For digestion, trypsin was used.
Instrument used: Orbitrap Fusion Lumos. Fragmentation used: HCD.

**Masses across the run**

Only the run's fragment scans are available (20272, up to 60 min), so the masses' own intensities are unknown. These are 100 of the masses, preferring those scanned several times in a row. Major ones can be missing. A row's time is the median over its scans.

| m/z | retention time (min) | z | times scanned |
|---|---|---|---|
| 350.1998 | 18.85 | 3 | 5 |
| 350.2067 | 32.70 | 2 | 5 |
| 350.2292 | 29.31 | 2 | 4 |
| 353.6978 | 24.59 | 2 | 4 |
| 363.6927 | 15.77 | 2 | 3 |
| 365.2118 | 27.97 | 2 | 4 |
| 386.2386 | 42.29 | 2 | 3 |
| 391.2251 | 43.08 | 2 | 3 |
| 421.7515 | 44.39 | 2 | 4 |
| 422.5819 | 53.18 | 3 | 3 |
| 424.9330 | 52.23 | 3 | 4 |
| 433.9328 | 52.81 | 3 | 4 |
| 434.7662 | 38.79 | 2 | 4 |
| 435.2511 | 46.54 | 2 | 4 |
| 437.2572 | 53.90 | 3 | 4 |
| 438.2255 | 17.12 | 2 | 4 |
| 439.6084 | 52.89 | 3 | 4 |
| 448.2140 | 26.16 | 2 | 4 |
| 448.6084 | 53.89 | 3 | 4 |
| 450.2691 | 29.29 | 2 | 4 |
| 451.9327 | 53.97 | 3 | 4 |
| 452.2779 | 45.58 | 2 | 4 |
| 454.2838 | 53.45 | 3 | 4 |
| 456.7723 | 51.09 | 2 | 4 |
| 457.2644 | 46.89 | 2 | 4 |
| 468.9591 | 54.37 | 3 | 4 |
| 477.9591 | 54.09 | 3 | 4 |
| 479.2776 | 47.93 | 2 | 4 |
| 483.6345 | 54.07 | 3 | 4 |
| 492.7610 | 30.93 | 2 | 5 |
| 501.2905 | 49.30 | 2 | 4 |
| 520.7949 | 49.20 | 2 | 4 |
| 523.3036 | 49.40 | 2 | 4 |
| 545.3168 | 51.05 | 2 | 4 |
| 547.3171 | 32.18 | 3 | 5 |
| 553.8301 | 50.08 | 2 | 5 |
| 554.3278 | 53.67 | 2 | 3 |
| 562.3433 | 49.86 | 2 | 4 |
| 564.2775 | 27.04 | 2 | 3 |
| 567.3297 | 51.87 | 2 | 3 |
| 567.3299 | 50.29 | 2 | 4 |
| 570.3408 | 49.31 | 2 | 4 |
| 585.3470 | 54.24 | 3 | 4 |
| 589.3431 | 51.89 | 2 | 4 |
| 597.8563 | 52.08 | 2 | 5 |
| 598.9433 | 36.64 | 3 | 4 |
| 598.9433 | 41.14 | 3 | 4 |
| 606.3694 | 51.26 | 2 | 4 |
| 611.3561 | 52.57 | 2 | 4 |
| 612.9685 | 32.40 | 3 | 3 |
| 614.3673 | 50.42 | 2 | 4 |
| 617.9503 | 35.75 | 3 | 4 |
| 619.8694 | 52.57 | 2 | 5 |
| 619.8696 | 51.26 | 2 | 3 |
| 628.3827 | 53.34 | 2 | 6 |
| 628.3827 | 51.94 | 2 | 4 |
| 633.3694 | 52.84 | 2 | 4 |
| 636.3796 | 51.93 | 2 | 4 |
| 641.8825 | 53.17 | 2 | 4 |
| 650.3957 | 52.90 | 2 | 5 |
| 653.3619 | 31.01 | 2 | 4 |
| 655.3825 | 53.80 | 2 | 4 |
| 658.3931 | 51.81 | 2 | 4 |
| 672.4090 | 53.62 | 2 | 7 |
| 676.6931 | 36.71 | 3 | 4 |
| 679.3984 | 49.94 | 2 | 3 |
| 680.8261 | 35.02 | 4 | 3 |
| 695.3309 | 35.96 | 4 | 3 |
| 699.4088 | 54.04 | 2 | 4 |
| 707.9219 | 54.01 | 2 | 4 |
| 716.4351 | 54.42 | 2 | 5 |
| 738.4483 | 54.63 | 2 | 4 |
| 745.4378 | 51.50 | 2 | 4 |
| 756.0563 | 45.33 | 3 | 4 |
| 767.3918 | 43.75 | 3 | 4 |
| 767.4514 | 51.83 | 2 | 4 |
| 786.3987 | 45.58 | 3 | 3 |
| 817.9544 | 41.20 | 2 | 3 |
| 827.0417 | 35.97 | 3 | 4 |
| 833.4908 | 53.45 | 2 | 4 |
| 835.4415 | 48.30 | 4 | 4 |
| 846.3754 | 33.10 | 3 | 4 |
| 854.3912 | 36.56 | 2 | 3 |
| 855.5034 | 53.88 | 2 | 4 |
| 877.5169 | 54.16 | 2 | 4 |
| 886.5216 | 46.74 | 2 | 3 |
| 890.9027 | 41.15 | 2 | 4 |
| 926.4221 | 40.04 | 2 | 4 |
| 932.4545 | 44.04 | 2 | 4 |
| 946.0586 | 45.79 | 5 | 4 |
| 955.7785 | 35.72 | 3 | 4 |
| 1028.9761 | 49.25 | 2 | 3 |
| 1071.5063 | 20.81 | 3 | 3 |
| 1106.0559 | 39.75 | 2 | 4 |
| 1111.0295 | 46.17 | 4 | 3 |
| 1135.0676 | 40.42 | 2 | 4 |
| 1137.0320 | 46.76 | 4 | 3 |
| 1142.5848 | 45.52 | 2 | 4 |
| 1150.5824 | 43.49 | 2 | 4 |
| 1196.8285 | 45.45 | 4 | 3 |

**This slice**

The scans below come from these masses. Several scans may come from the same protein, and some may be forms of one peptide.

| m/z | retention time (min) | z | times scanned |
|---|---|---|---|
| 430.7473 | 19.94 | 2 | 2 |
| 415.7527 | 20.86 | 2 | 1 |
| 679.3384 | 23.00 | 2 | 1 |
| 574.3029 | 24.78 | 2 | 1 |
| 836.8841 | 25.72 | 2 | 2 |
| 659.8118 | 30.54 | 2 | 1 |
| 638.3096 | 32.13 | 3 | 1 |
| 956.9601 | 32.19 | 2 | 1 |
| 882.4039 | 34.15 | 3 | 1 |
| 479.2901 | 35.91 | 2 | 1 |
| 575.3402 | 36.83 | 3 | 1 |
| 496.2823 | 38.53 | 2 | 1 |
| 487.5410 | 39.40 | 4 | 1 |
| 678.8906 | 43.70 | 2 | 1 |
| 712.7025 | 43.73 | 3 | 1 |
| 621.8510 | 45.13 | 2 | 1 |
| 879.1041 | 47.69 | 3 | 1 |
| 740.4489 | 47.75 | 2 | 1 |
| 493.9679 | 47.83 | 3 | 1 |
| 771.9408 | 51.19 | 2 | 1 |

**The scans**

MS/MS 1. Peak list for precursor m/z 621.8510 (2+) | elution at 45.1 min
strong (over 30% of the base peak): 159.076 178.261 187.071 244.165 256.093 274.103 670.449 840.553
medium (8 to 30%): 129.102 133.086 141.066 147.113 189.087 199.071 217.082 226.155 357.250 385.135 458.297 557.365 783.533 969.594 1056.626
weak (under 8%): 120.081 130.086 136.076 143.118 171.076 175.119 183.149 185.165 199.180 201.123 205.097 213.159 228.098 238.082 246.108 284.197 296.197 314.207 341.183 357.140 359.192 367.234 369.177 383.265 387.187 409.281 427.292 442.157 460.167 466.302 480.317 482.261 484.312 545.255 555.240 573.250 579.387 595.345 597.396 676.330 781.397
Labelled peaks: 129.102 = y1-H2O | 130.086 = y1-NH3 | 147.113 = y1 | 159.076 = a2 | 185.165 = int(LV-CO) | 187.071 = b2 | 189.087 = int(SE-CO) | 199.071 = int(SE-H2O) | 201.123 = int(VT) | 213.159 = int(LV) | 217.082 = int(SE) | 226.155 = y2-H2O | 244.165 = y2 | 246.108 = a3 | 256.093 = b3-H2O | 274.103 = b3 | 284.197 = int(GLL) | 296.197 = int(LVT-H2O) | 314.207 = int(LVT) | 357.250 = y3 | 383.265 = y7-H2O++ | 385.135 = b4-H2O | 387.187 = int(SEGL) | 427.292 = int(LLVT) | 442.157 = b5-H2O | 458.297 = y4 | 460.167 = b5 | 545.255 = a6 | 555.240 = b6-H2O | 557.365 = y5 | 573.250 = b6 | 670.449 = y6 | 783.533 = y7 | 840.553 = y8 | 969.594 = y9 | 1056.626 = y10
Candidate sequences: {"DASEGLLVTLPK": 0.99}

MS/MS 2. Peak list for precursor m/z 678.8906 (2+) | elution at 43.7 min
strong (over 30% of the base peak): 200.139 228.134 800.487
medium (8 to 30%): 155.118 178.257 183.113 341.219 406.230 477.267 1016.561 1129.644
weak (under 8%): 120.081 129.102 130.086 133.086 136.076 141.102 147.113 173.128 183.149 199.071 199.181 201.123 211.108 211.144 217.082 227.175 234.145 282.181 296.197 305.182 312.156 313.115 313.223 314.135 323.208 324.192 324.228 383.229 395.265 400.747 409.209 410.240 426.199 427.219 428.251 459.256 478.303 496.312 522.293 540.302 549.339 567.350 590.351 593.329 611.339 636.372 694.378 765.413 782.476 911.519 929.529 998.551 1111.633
Labelled peaks: 129.102 = y1-H2O | 130.086 = y1-NH3 | 147.113 = y1 | 173.128 = int(LS-CO) | 183.113 = int(LS-H2O) | 183.149 = int(PL-CO) | 199.071 = int(SE-H2O) | 199.181 = int(LL-CO) | 200.139 = a2 | 201.123 = int(LS) | 211.108 = b2-NH3 | 211.144 = int(PL) | 217.082 = int(SE) | 227.175 = int(LL) | 228.134 = b2 | 234.145 = y2 | 305.182 = y3 | 313.223 = a3 | 314.135 = int(SEP) | 323.208 = b3-H2O | 324.192 = b3-NH3 | 324.228 = int(PLL) | 341.219 = b3 | 395.265 = int(PLLA) | 400.747 = y8++ | 406.230 = y4 | 410.240 = b4-H2O | 427.219 = int(LSEP) | 428.251 = b4 | 459.256 = y5-H2O | 477.267 = y5 | 496.312 = int(PLLAT) | 567.350 = int(PLLATA) | 590.351 = y6 | 782.476 = y8-H2O | 800.487 = y8 | 911.519 = y9-H2O | 929.529 = y9 | 998.551 = y10-H2O | 1016.561 = y10 | 1111.633 = y11-H2O | 1129.644 = y11
Candidate sequences: {"NLLSEPLLATASK": 0.99}

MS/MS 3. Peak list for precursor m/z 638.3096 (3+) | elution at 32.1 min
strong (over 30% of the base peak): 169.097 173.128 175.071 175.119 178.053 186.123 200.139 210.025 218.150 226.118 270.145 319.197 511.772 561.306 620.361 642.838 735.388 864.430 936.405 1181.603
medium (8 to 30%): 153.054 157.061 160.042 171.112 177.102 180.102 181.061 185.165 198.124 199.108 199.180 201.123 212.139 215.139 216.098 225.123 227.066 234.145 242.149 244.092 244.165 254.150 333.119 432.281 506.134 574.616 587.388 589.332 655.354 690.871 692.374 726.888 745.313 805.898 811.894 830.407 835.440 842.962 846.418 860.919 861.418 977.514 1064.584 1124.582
Labelled peaks: 157.061 = b2-H2O | 175.071 = b2 | 200.139 = y2-H2O | 201.123 = y2-NH3 | 218.150 = y2 | 319.197 = y3 | 432.281 = y4 | 620.361 = y6 | 655.354 = y12++ | 690.871 = y13++ | 735.388 = y7 | 805.898 = y15++ | 846.418 = y8-H2O | 860.919 = y16-H2O++ | 861.418 = y16-NH3++ | 864.430 = y8 | 936.405 = b9 | 977.514 = y9 | 1124.582 = y10 | 1181.603 = y11
Candidate sequences: {"SSQDDAKGFIEDSTLTAK": 0.99}

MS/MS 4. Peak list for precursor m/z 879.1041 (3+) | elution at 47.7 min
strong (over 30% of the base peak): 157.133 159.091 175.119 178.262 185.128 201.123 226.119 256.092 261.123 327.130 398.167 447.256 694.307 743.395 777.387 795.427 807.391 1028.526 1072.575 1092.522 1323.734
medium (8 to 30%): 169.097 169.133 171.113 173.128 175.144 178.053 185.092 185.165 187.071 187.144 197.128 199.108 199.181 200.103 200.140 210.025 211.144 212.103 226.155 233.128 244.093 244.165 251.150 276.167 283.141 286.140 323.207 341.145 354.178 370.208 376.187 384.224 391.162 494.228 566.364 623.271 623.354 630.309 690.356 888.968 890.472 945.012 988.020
Labelled peaks: 157.133 = a2 | 185.128 = b2 | 384.224 = b4 | 494.228 = y4 | 623.271 = y5 | 623.354 = b7-H2O | 630.309 = y6-CH4SO | 694.307 = y6 | 743.395 = y7-CH4SO | 807.391 = y7 | 1028.526 = y10-CH4SO | 1092.522 = y10
Candidate sequences: {"AIAQVGTISANSDNSIGDIIAEAM[+15.9949]EK as its M+1 isotope": 0.90}

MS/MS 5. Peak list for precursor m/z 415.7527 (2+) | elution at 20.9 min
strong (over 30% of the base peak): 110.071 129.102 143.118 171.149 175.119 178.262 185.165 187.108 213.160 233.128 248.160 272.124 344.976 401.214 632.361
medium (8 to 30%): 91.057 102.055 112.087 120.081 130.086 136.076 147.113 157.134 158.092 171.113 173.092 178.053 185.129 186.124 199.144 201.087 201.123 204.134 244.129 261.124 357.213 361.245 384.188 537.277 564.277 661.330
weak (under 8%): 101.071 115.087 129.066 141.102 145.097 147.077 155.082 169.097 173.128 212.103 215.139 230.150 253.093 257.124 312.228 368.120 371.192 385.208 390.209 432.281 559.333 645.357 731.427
Labelled peaks: 102.055 = imm E | 129.102 = y1-H2O | 130.086 = y1-NH3 | 147.113 = y1 | 171.149 = a2 | 199.144 = b2 | 230.150 = y2-H2O | 248.160 = y2 | 272.124 = int(AEA) | 357.213 = y7-H2O++ | 361.245 = y3 | 371.192 = int(VAEA) | 385.208 = int(AEAI) | 432.281 = y4 | 632.361 = y6 | 731.427 = y7
Candidate sequences: {"VVAEAITK": 0.99}

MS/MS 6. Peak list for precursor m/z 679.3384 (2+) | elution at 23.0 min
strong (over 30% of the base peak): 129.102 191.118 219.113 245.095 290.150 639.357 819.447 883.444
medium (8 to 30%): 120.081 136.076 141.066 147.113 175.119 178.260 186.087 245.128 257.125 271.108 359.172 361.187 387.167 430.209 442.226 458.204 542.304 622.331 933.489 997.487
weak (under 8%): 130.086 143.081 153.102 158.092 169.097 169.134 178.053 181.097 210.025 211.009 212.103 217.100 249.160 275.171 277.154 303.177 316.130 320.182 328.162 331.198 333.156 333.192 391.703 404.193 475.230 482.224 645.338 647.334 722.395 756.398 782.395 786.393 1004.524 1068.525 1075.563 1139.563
Labelled peaks: 120.081 = imm F | 143.081 = int(AA) | 158.092 = y1-NH3 | 169.097 = int(PA) | 175.119 = y1 | 186.087 = int(AN) | 191.118 = a2 | 212.103 = int(NP) | 217.100 = int(PM[+15.9949]-CO) | 219.113 = b2 | 245.095 = int(PM[+15.9949]) | 257.125 = int(AAN) | 290.150 = b3 | 303.177 = y2 | 320.182 = y6++ | 333.192 = a4 | 361.187 = b4 | 404.193 = int(FAAN) | 442.226 = y8++ | 458.204 = b5-NH3 | 475.230 = b5 | 542.304 = y5 | 622.331 = y6-NH3 | 639.357 = y6 | 647.334 = p-CH4SO++ | 722.395 = y7-CH4SO | 786.393 = y7 | 819.447 = y8-CH4SO | 883.444 = y8 | 933.489 = y9-CH4SO | 997.487 = y9 | 1004.524 = y10-CH4SO | 1068.525 = y10 | 1075.563 = y11-CH4SO | 1139.563 = y11
Candidate sequences: {"AFAANPM[+15.9949]PPAAQR": 0.99}

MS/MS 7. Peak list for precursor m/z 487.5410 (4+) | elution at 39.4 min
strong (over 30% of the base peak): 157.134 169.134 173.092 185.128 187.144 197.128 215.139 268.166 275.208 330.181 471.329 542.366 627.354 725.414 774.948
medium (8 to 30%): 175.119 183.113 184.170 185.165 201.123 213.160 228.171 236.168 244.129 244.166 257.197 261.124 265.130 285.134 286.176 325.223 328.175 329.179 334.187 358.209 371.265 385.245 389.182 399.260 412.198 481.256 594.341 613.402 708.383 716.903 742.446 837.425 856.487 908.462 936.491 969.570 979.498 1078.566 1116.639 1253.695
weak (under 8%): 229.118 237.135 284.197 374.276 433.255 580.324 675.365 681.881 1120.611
Labelled peaks: 157.134 = int(AI-CO) | 173.092 = int(TA) | 185.128 = int(AI) | 185.165 = int(IV-CO) | 187.144 = a2 | 197.128 = b2-H2O | 213.160 = int(IV) | 215.139 = b2 | 228.171 = int(VK) | 236.168 = y4++ | 237.135 = int(VH) | 257.197 = y2-H2O | 268.166 = b3-H2O | 275.208 = y2 | 284.197 = int(AIV) | 285.134 = int(HF) | 286.176 = b3 | 325.223 = int(PVK) | 334.187 = int(PVH) | 371.265 = a4 | 374.276 = y3 | 385.245 = int(TAIV) | 399.260 = b4 | 433.255 = int(VPVH) | 471.329 = y4 | 481.256 = int(PVHF) | 542.366 = y5 | 594.341 = int(PVHFI) | 613.402 = y6 | 627.354 = y11++ | 708.383 = int(PVHFIN) | 716.903 = y13-NH3++ | 725.414 = y13++ | 742.446 = y7 | 774.948 = y14++ | 856.487 = y8 | 969.570 = y9 | 1116.639 = y10 | 1253.695 = y11
Candidate sequences: {"LTAIVPVHFINEAAPVKK": 0.99}

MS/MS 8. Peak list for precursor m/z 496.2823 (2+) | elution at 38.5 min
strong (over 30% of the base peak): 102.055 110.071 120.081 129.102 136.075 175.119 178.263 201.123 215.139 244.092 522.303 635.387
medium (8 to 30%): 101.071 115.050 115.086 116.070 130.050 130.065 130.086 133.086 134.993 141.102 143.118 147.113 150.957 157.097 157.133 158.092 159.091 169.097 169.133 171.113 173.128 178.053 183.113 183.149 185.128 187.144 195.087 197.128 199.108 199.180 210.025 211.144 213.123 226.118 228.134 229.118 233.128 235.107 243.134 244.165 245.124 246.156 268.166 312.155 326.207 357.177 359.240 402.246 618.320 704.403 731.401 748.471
Labelled peaks: 102.055 = imm E | 115.050 = b2 | 136.075 = imm Y | 158.092 = y1-NH3 | 175.119 = y1 | 244.092 = b3 | 246.156 = y2 | 357.177 = b4 | 359.240 = y3 | 522.303 = y4 | 635.387 = y5 | 748.471 = y6
Candidate sequences: {"GGELLYLAR": 0.99}

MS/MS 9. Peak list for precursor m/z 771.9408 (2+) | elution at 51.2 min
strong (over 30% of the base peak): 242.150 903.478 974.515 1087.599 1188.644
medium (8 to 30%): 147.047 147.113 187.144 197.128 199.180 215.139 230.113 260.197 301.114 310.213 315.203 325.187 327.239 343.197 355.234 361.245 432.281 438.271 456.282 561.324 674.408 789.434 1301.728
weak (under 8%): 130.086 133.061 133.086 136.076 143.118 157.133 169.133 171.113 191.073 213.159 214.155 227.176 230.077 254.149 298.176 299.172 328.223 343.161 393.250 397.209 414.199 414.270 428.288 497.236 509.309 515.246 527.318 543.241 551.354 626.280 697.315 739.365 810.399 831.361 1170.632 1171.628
Labelled peaks: 130.086 = y1-NH3 | 147.113 = y1 | 187.144 = int(IT-CO) | 197.128 = int(IT-H2O) | 199.180 = int(II-CO) | 214.155 = a3 | 215.139 = int(IT) | 227.176 = int(II) | 230.077 = int(ND) | 242.150 = b3 | 260.197 = y2 | 299.172 = int(LAN) | 301.114 = int(AND) | 310.213 = int(IIT-H2O) | 327.239 = a4 | 328.223 = int(IIT) | 343.161 = int(NDI) | 355.234 = b4 | 361.245 = y3 | 414.199 = int(LAND) | 414.270 = y4-H2O | 428.288 = a5 | 432.281 = y4 | 438.271 = b5-H2O | 456.282 = b5 | 551.354 = b6-H2O | 561.324 = y5 | 674.408 = y6 | 789.434 = y7 | 903.478 = y8 | 974.515 = y9 | 1087.599 = y10 | 1170.632 = y11-H2O | 1171.628 = y11-NH3 | 1188.644 = y11 | 1301.728 = y12
Candidate sequences: {"GAIITLANDIEATLK": 0.99}

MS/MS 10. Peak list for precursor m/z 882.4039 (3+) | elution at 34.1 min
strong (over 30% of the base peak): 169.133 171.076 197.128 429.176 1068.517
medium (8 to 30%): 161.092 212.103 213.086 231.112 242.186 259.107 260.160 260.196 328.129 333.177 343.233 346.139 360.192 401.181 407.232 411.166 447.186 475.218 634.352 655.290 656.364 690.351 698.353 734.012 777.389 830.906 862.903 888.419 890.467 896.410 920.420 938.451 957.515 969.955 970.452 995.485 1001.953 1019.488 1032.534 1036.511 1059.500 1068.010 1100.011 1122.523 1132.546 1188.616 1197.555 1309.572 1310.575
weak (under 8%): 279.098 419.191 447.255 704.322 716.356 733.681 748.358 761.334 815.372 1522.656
Labelled peaks: 231.112 = a2 | 242.186 = y2-H2O | 259.107 = b2 | 260.196 = y2 | 328.129 = b3-H2O | 343.233 = y3-CH4SO | 346.139 = b3 | 360.192 = int(PVY) | 407.232 = y3 | 419.191 = a4 | 429.176 = b4-H2O | 447.186 = b4 | 475.218 = int(PVYD) | 634.352 = y5-CH4SO | 698.353 = y5 | 704.322 = int(PVYDTQ) | 716.356 = y12-CH4SO++ | 748.358 = y12++ | 830.906 = y14-CH4SO++ | 862.903 = y14++ | 888.419 = y15-CH4SO++ | 896.410 = y7-CH4SO | 920.420 = y15++ | 969.955 = y16-CH4SO++ | 970.452 = y16-CH4SO++ 13C | 995.485 = y8-CH4SO | 1001.953 = y16++ | 1068.010 = y18-CH4SO++ | 1068.517 = y18-CH4SO++ 13C | 1100.011 = y18++ | 1132.546 = y9-CH4SO
Candidate sequences: {"[-17.0265]-QFSTPVYDTQGNKHVM[+15.9949]DQYM[+15.9949]IK": 0.99}

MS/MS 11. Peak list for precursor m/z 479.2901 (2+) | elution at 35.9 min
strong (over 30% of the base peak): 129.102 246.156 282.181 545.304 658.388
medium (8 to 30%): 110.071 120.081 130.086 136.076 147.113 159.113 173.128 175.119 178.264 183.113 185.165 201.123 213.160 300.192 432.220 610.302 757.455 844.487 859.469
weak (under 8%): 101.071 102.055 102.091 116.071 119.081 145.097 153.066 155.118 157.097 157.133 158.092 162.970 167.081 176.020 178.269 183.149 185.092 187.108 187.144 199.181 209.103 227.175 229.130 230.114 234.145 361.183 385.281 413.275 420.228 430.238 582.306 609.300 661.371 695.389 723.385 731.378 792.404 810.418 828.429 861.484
Labelled peaks: 158.092 = y1-NH3 | 159.113 = int(SV-CO) | 173.128 = a2 | 175.119 = y1 | 183.113 = b2-H2O | 185.165 = int(VI-CO) | 187.108 = int(SV) | 199.181 = int(IL-CO) | 201.123 = b2 | 213.160 = int(VI) | 227.175 = int(IL) | 229.130 = y2-NH3 | 246.156 = y2 | 282.181 = b3-H2O | 300.192 = b3 | 361.183 = y3 | 385.281 = a4 | 413.275 = b4 | 432.220 = y4 | 545.304 = y5 | 658.388 = y6 | 757.455 = y7 | 844.487 = y8
Candidate sequences: {"LSVILADAR": 0.99}

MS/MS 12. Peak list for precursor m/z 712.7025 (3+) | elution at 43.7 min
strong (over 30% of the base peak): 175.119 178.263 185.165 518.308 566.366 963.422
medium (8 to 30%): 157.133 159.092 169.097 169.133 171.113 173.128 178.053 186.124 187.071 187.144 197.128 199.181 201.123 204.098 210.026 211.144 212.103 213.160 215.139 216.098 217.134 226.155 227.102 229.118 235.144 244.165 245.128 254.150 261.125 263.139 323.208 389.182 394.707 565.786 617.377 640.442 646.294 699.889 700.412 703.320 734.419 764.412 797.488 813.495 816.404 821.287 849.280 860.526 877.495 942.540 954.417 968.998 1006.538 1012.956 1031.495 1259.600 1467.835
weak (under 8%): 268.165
Labelled peaks: 175.119 = y1 | 518.308 = y4 | 565.786 = b10++ | 617.377 = y5 | 646.294 = b5 | 700.412 = y6-CH4SO | 703.320 = b6 | 764.412 = y6 | 813.495 = y7-CH4SO | 816.404 = b7 | 877.495 = y7 | 942.540 = y8-CH4SO | 1006.538 = y8 | 1031.495 = b9 | 1259.600 = b11
Candidate sequences: {"VRNEM[+15.9949]GLTNVEIM[+15.9949]VPFVR": 0.99}

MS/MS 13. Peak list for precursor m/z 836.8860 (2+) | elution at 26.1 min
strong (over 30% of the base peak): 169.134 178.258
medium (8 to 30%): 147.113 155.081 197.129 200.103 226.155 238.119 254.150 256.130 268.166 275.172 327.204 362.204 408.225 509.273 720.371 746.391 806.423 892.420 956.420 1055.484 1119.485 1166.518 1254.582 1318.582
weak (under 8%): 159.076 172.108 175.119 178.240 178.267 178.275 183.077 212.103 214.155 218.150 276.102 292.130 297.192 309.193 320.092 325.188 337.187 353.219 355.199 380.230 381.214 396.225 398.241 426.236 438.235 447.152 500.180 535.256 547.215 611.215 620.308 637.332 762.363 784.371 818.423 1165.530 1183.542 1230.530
Labelled peaks: 147.113 = y1 | 159.076 = b2 | 218.150 = y2 | 238.119 = b3-H2O | 254.150 = int(GPV) | 256.130 = b3 | 268.166 = int(PVA) | 275.172 = y3 | 292.130 = int(FSG) | 320.092 = int(GDM[+15.9949]) | 325.188 = int(GPVA) | 327.204 = a4 | 337.187 = b4-H2O | 355.199 = b4 | 362.204 = y4 | 396.225 = int(PVAQ) | 398.241 = a5 | 408.225 = b5-H2O | 426.236 = b5 | 509.273 = y5 | 620.308 = y6-NH3 | 637.332 = y6 | 720.371 = y7-CH4SO | 784.371 = y7 | 892.420 = y9-CH4SO | 956.420 = y9 | 1055.484 = y10-CH4SO | 1119.485 = y10 | 1183.542 = y11-CH4SO | 1254.582 = y12-CH4SO | 1318.582 = y12
Candidate sequences: {"TGPVAQYGDM[+15.9949]QFSGAK": 0.99}

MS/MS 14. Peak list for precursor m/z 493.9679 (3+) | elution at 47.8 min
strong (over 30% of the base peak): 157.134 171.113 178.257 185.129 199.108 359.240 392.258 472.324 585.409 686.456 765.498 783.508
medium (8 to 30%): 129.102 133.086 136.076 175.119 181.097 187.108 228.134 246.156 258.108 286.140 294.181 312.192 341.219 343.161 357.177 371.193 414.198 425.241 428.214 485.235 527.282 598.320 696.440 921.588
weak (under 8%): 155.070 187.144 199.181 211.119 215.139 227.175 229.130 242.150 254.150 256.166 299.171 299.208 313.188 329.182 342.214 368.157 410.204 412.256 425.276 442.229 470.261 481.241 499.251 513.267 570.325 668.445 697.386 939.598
Labelled peaks: 157.134 = a2 | 171.113 = int(VA) | 175.119 = y1 | 181.097 = int(PT-H2O) | 185.129 = b2 | 187.144 = int(TI-CO) | 199.108 = int(PT) | 199.181 = int(II-CO) | 215.139 = int(TI) | 227.175 = int(II) | 228.134 = int(VAG) | 229.130 = y2-NH3 | 246.156 = y2 | 254.150 = int(GVP) | 256.166 = b3 | 258.108 = int(AAD) | 286.140 = int(ADV) | 294.181 = int(PTI-H2O) | 312.192 = int(PTI) | 342.214 = y3-NH3 | 343.161 = int(DVAG) | 357.177 = int(AADV) | 359.240 = y3 | 371.193 = b4 | 392.258 = y7++ | 425.276 = int(PTII) | 470.261 = b5 | 472.324 = y4 | 570.325 = a7 | 585.409 = y5 | 598.320 = b7 | 668.445 = y6-H2O | 686.456 = y6 | 697.386 = b8 | 765.498 = y7-H2O | 783.508 = y7 | 921.588 = y9-H2O | 939.598 = y9
Candidate sequences: {"LAADVAGVPTIILAR": 0.99}

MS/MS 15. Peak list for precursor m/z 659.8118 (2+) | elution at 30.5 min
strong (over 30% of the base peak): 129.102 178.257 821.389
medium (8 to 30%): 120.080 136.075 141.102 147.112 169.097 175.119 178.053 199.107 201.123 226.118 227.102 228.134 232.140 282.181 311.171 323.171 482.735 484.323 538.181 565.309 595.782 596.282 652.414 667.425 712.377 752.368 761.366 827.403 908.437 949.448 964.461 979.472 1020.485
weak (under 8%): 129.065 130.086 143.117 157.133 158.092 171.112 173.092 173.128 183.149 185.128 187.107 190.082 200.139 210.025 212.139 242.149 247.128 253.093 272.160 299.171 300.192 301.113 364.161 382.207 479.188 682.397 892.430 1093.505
Labelled peaks: 120.080 = imm F | 129.065 = b2 | 158.092 = y1-NH3 | 175.119 = y1 | 226.118 = b3 | 232.140 = y2 | 364.161 = int(PEH) | 479.188 = int(PEHD) | 482.735 = y8++ | 565.309 = y5 | 595.782 = y10++ | 596.282 = y10++ 13C | 712.377 = y6 | 827.403 = y7 | 964.461 = y8 | 1093.505 = y9
Candidate sequences: {"GAPEHDFSFVGR": 0.99}

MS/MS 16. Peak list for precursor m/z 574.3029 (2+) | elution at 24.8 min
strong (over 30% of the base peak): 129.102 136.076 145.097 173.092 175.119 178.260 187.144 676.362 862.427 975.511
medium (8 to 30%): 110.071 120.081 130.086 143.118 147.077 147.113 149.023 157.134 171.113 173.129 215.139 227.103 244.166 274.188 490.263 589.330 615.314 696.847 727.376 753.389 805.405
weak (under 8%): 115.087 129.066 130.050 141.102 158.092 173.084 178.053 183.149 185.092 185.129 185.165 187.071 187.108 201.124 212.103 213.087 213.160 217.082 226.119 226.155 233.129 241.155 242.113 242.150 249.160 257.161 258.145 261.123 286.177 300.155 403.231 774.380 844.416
Labelled peaks: 143.118 = int(LG-CO) | 145.097 = a2 | 157.134 = int(AL-CO) | 158.092 = y1-NH3 | 171.113 = int(LG) | 173.092 = b2 | 175.119 = y1 | 185.129 = int(AL) | 187.071 = int(GE) | 187.108 = int(SV) | 217.082 = int(ES) | 242.150 = int(ALG) | 257.161 = y2-NH3 | 274.188 = y2 | 286.177 = b3 | 300.155 = int(LGE) | 403.231 = y3 | 490.263 = y4 | 589.330 = y5 | 676.362 = y6 | 805.405 = y7 | 844.416 = y8-H2O | 862.427 = y8 | 975.511 = y9
Candidate sequences: {"TALGESVSEVR": 0.99}

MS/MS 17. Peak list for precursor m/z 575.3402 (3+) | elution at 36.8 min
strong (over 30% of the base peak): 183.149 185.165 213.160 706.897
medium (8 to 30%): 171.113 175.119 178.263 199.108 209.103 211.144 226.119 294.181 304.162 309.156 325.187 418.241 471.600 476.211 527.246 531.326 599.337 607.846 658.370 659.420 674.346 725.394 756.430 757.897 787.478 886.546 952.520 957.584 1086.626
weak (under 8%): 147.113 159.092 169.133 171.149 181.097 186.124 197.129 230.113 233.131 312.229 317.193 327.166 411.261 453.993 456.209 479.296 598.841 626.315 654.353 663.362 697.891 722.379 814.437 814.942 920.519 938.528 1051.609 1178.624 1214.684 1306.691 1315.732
Labelled peaks: 169.133 = int(VP-CO) | 171.113 = int(AV) | 175.119 = y1 | 181.097 = int(PT-H2O) | 185.165 = a2 | 197.129 = int(VP) | 199.108 = int(PT) | 213.160 = b2 | 230.113 = int(TQ) | 309.156 = int(PTQ-H2O) | 312.229 = b3 | 317.193 = y3 | 327.166 = int(PTQ) | 411.261 = int(LVPT) | 418.241 = y4 | 456.209 = int(PTQE) | 471.600 = y13+++ | 479.296 = y9++ | 527.246 = int(PTQEA) | 531.326 = y5 | 598.841 = y11-H2O++ | 599.337 = y11-NH3++ | 607.846 = y11++ | 626.315 = int(PTQEAV) | 658.370 = y12++ | 659.420 = y6 | 697.891 = y13-H2O++ | 706.897 = y13++ | 756.430 = y14++ | 787.478 = y7 | 886.546 = y8 | 957.584 = y9 | 1086.626 = y10 | 1214.684 = y11 | 1315.732 = y12
Candidate sequences: {"VLVPTQEAVQKLTAAR": 0.99}

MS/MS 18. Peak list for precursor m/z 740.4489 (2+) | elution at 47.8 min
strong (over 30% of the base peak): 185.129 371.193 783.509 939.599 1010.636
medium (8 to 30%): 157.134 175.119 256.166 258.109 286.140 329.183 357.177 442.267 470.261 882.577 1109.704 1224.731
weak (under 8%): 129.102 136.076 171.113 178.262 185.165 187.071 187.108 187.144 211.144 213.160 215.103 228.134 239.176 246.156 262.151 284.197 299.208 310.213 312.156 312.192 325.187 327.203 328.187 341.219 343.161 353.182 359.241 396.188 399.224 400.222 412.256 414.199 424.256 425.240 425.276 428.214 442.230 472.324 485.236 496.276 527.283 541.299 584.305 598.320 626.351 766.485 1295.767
The same neutral mass as scan 14, at another charge and at about the same time. Recurring here: that scan's b5, b7, y1, y2, y3, y4, y7 and y9.
Labelled peaks: 157.134 = a2 | 171.113 = int(VA) | 175.119 = y1 | 185.129 = b2 | 187.071 = int(AD) | 187.108 = int(DV-CO) | 215.103 = int(DV) | 228.134 = int(VAG) | 246.156 = y2 | 256.166 = b3 | 258.109 = int(AAD) | 286.140 = int(ADV) | 312.192 = int(PTI) | 325.187 = int(AGVP) | 327.203 = int(VAGV) | 343.161 = int(DVAG) | 353.182 = b4-H2O | 357.177 = int(AADV) | 359.241 = y3 | 371.193 = b4 | 425.276 = int(PTII) | 442.267 = a5 | 470.261 = b5 | 472.324 = y4 | 541.299 = b6 | 598.320 = b7 | 766.485 = y7-NH3 | 783.509 = y7 | 882.577 = y8 | 939.599 = y9 | 1010.636 = y10 | 1109.704 = y11 | 1224.731 = y12 | 1295.767 = y13
Candidate sequences: {"LAADVAGVPTIILAR": 0.99}

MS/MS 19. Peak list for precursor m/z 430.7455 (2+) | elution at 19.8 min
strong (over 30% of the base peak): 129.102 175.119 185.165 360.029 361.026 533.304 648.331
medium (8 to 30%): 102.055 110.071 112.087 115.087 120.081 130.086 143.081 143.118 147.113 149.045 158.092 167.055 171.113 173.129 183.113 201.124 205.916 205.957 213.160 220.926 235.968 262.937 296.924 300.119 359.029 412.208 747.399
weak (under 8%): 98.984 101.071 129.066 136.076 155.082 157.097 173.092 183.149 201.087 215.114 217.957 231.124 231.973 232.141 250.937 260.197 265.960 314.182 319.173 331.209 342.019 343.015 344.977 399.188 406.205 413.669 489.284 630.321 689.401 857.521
Labelled peaks: 112.087 = imm R-NH3 | 158.092 = y1-NH3 | 175.119 = y1 | 185.165 = a2 | 213.160 = b2 | 215.114 = y2-NH3 | 232.141 = y2 | 314.182 = y3-NH3 | 331.209 = y3 | 533.304 = y5 | 630.321 = y6-H2O | 648.331 = y6 | 747.399 = y7
Candidate sequences: {"IVDTTVGR": 0.99}

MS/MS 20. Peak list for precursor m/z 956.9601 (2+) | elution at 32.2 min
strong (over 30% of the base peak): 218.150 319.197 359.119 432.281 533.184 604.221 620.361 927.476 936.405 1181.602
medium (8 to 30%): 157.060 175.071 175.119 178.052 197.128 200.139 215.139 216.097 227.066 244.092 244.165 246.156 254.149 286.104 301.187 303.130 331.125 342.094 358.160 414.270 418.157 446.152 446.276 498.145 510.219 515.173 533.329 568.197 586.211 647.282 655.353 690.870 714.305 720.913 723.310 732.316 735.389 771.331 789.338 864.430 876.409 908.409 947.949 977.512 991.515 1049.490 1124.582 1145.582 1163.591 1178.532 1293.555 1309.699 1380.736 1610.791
The same neutral mass as scan 3, at another charge and at about the same time. The peaks in common include that scan's y6, y7, y8, y9, y10, y11, y12++ and y13++.
Labelled peaks: 157.060 = b2-H2O | 175.071 = b2 | 197.128 = int(TL-H2O) | 200.139 = y2-H2O | 215.139 = int(TL) | 216.097 = int(SQ) | 218.150 = y2 | 244.092 = int(QD) | 286.104 = b3-NH3 | 301.187 = y3-H2O | 303.130 = b3 | 319.197 = y3 | 331.125 = int(SQD) | 358.160 = int(IED) | 359.119 = int(QDD) | 414.270 = y4-H2O | 418.157 = b4 | 432.281 = y4 | 446.152 = int(SQDD) | 446.276 = int(KGFI) | 515.173 = b5-H2O | 533.184 = b5 | 533.329 = y5 | 586.211 = b6-H2O | 604.221 = b6 | 620.361 = y6 | 647.282 = b12++ | 655.353 = y12++ | 690.870 = y13++ | 714.305 = b7-H2O | 732.316 = b7 | 735.389 = y7 | 771.331 = b8-H2O | 789.338 = b8 | 864.430 = y8 | 908.409 = a9 | 936.405 = b9 | 947.949 = p-H2O++ | 977.512 = y9 | 1049.490 = b10 | 1124.582 = y10 | 1163.591 = y11-H2O | 1178.532 = b11 | 1181.602 = y11 | 1293.555 = b12 | 1309.699 = y12 | 1380.736 = y13 | 1610.791 = y15
Candidate sequences: {"SSQDDAKGFIEDSTLTAK": 0.99}

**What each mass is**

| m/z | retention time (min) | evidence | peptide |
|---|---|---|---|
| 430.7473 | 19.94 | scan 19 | IVDTTVGR |
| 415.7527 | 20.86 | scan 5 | VVAEAITK |
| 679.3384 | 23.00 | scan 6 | AFAANPM[+15.9949]PPAAQR |
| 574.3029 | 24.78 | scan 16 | TALGESVSEVR |
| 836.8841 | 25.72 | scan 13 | TGPVAQYGDM[+15.9949]QFSGAK |
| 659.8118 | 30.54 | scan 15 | GAPEHDFSFVGR |
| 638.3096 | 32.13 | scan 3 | SSQDDAKGFIEDSTLTAK |
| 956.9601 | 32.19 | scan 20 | SSQDDAKGFIEDSTLTAK |
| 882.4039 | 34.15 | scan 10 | [-17.0265]-QFSTPVYDTQGNKHVM[+15.9949]DQYM[+15.9949]IK |
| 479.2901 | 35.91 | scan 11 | LSVILADAR |
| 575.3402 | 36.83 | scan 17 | VLVPTQEAVQKLTAAR |
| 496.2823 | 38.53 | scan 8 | GGELLYLAR |
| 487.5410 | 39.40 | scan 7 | LTAIVPVHFINEAAPVKK |
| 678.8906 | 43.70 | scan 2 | NLLSEPLLATASK |
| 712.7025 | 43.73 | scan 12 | VRNEM[+15.9949]GLTNVEIM[+15.9949]VPFVR |
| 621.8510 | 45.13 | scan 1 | DASEGLLVTLPK |
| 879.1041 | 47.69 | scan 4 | AIAQVGTISANSDNSIGDIIAEAM[+15.9949]EK as its M+1 isotope |
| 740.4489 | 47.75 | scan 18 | LAADVAGVPTIILAR |
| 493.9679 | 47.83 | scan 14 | LAADVAGVPTIILAR |
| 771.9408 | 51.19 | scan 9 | GAIITLANDIEATLK |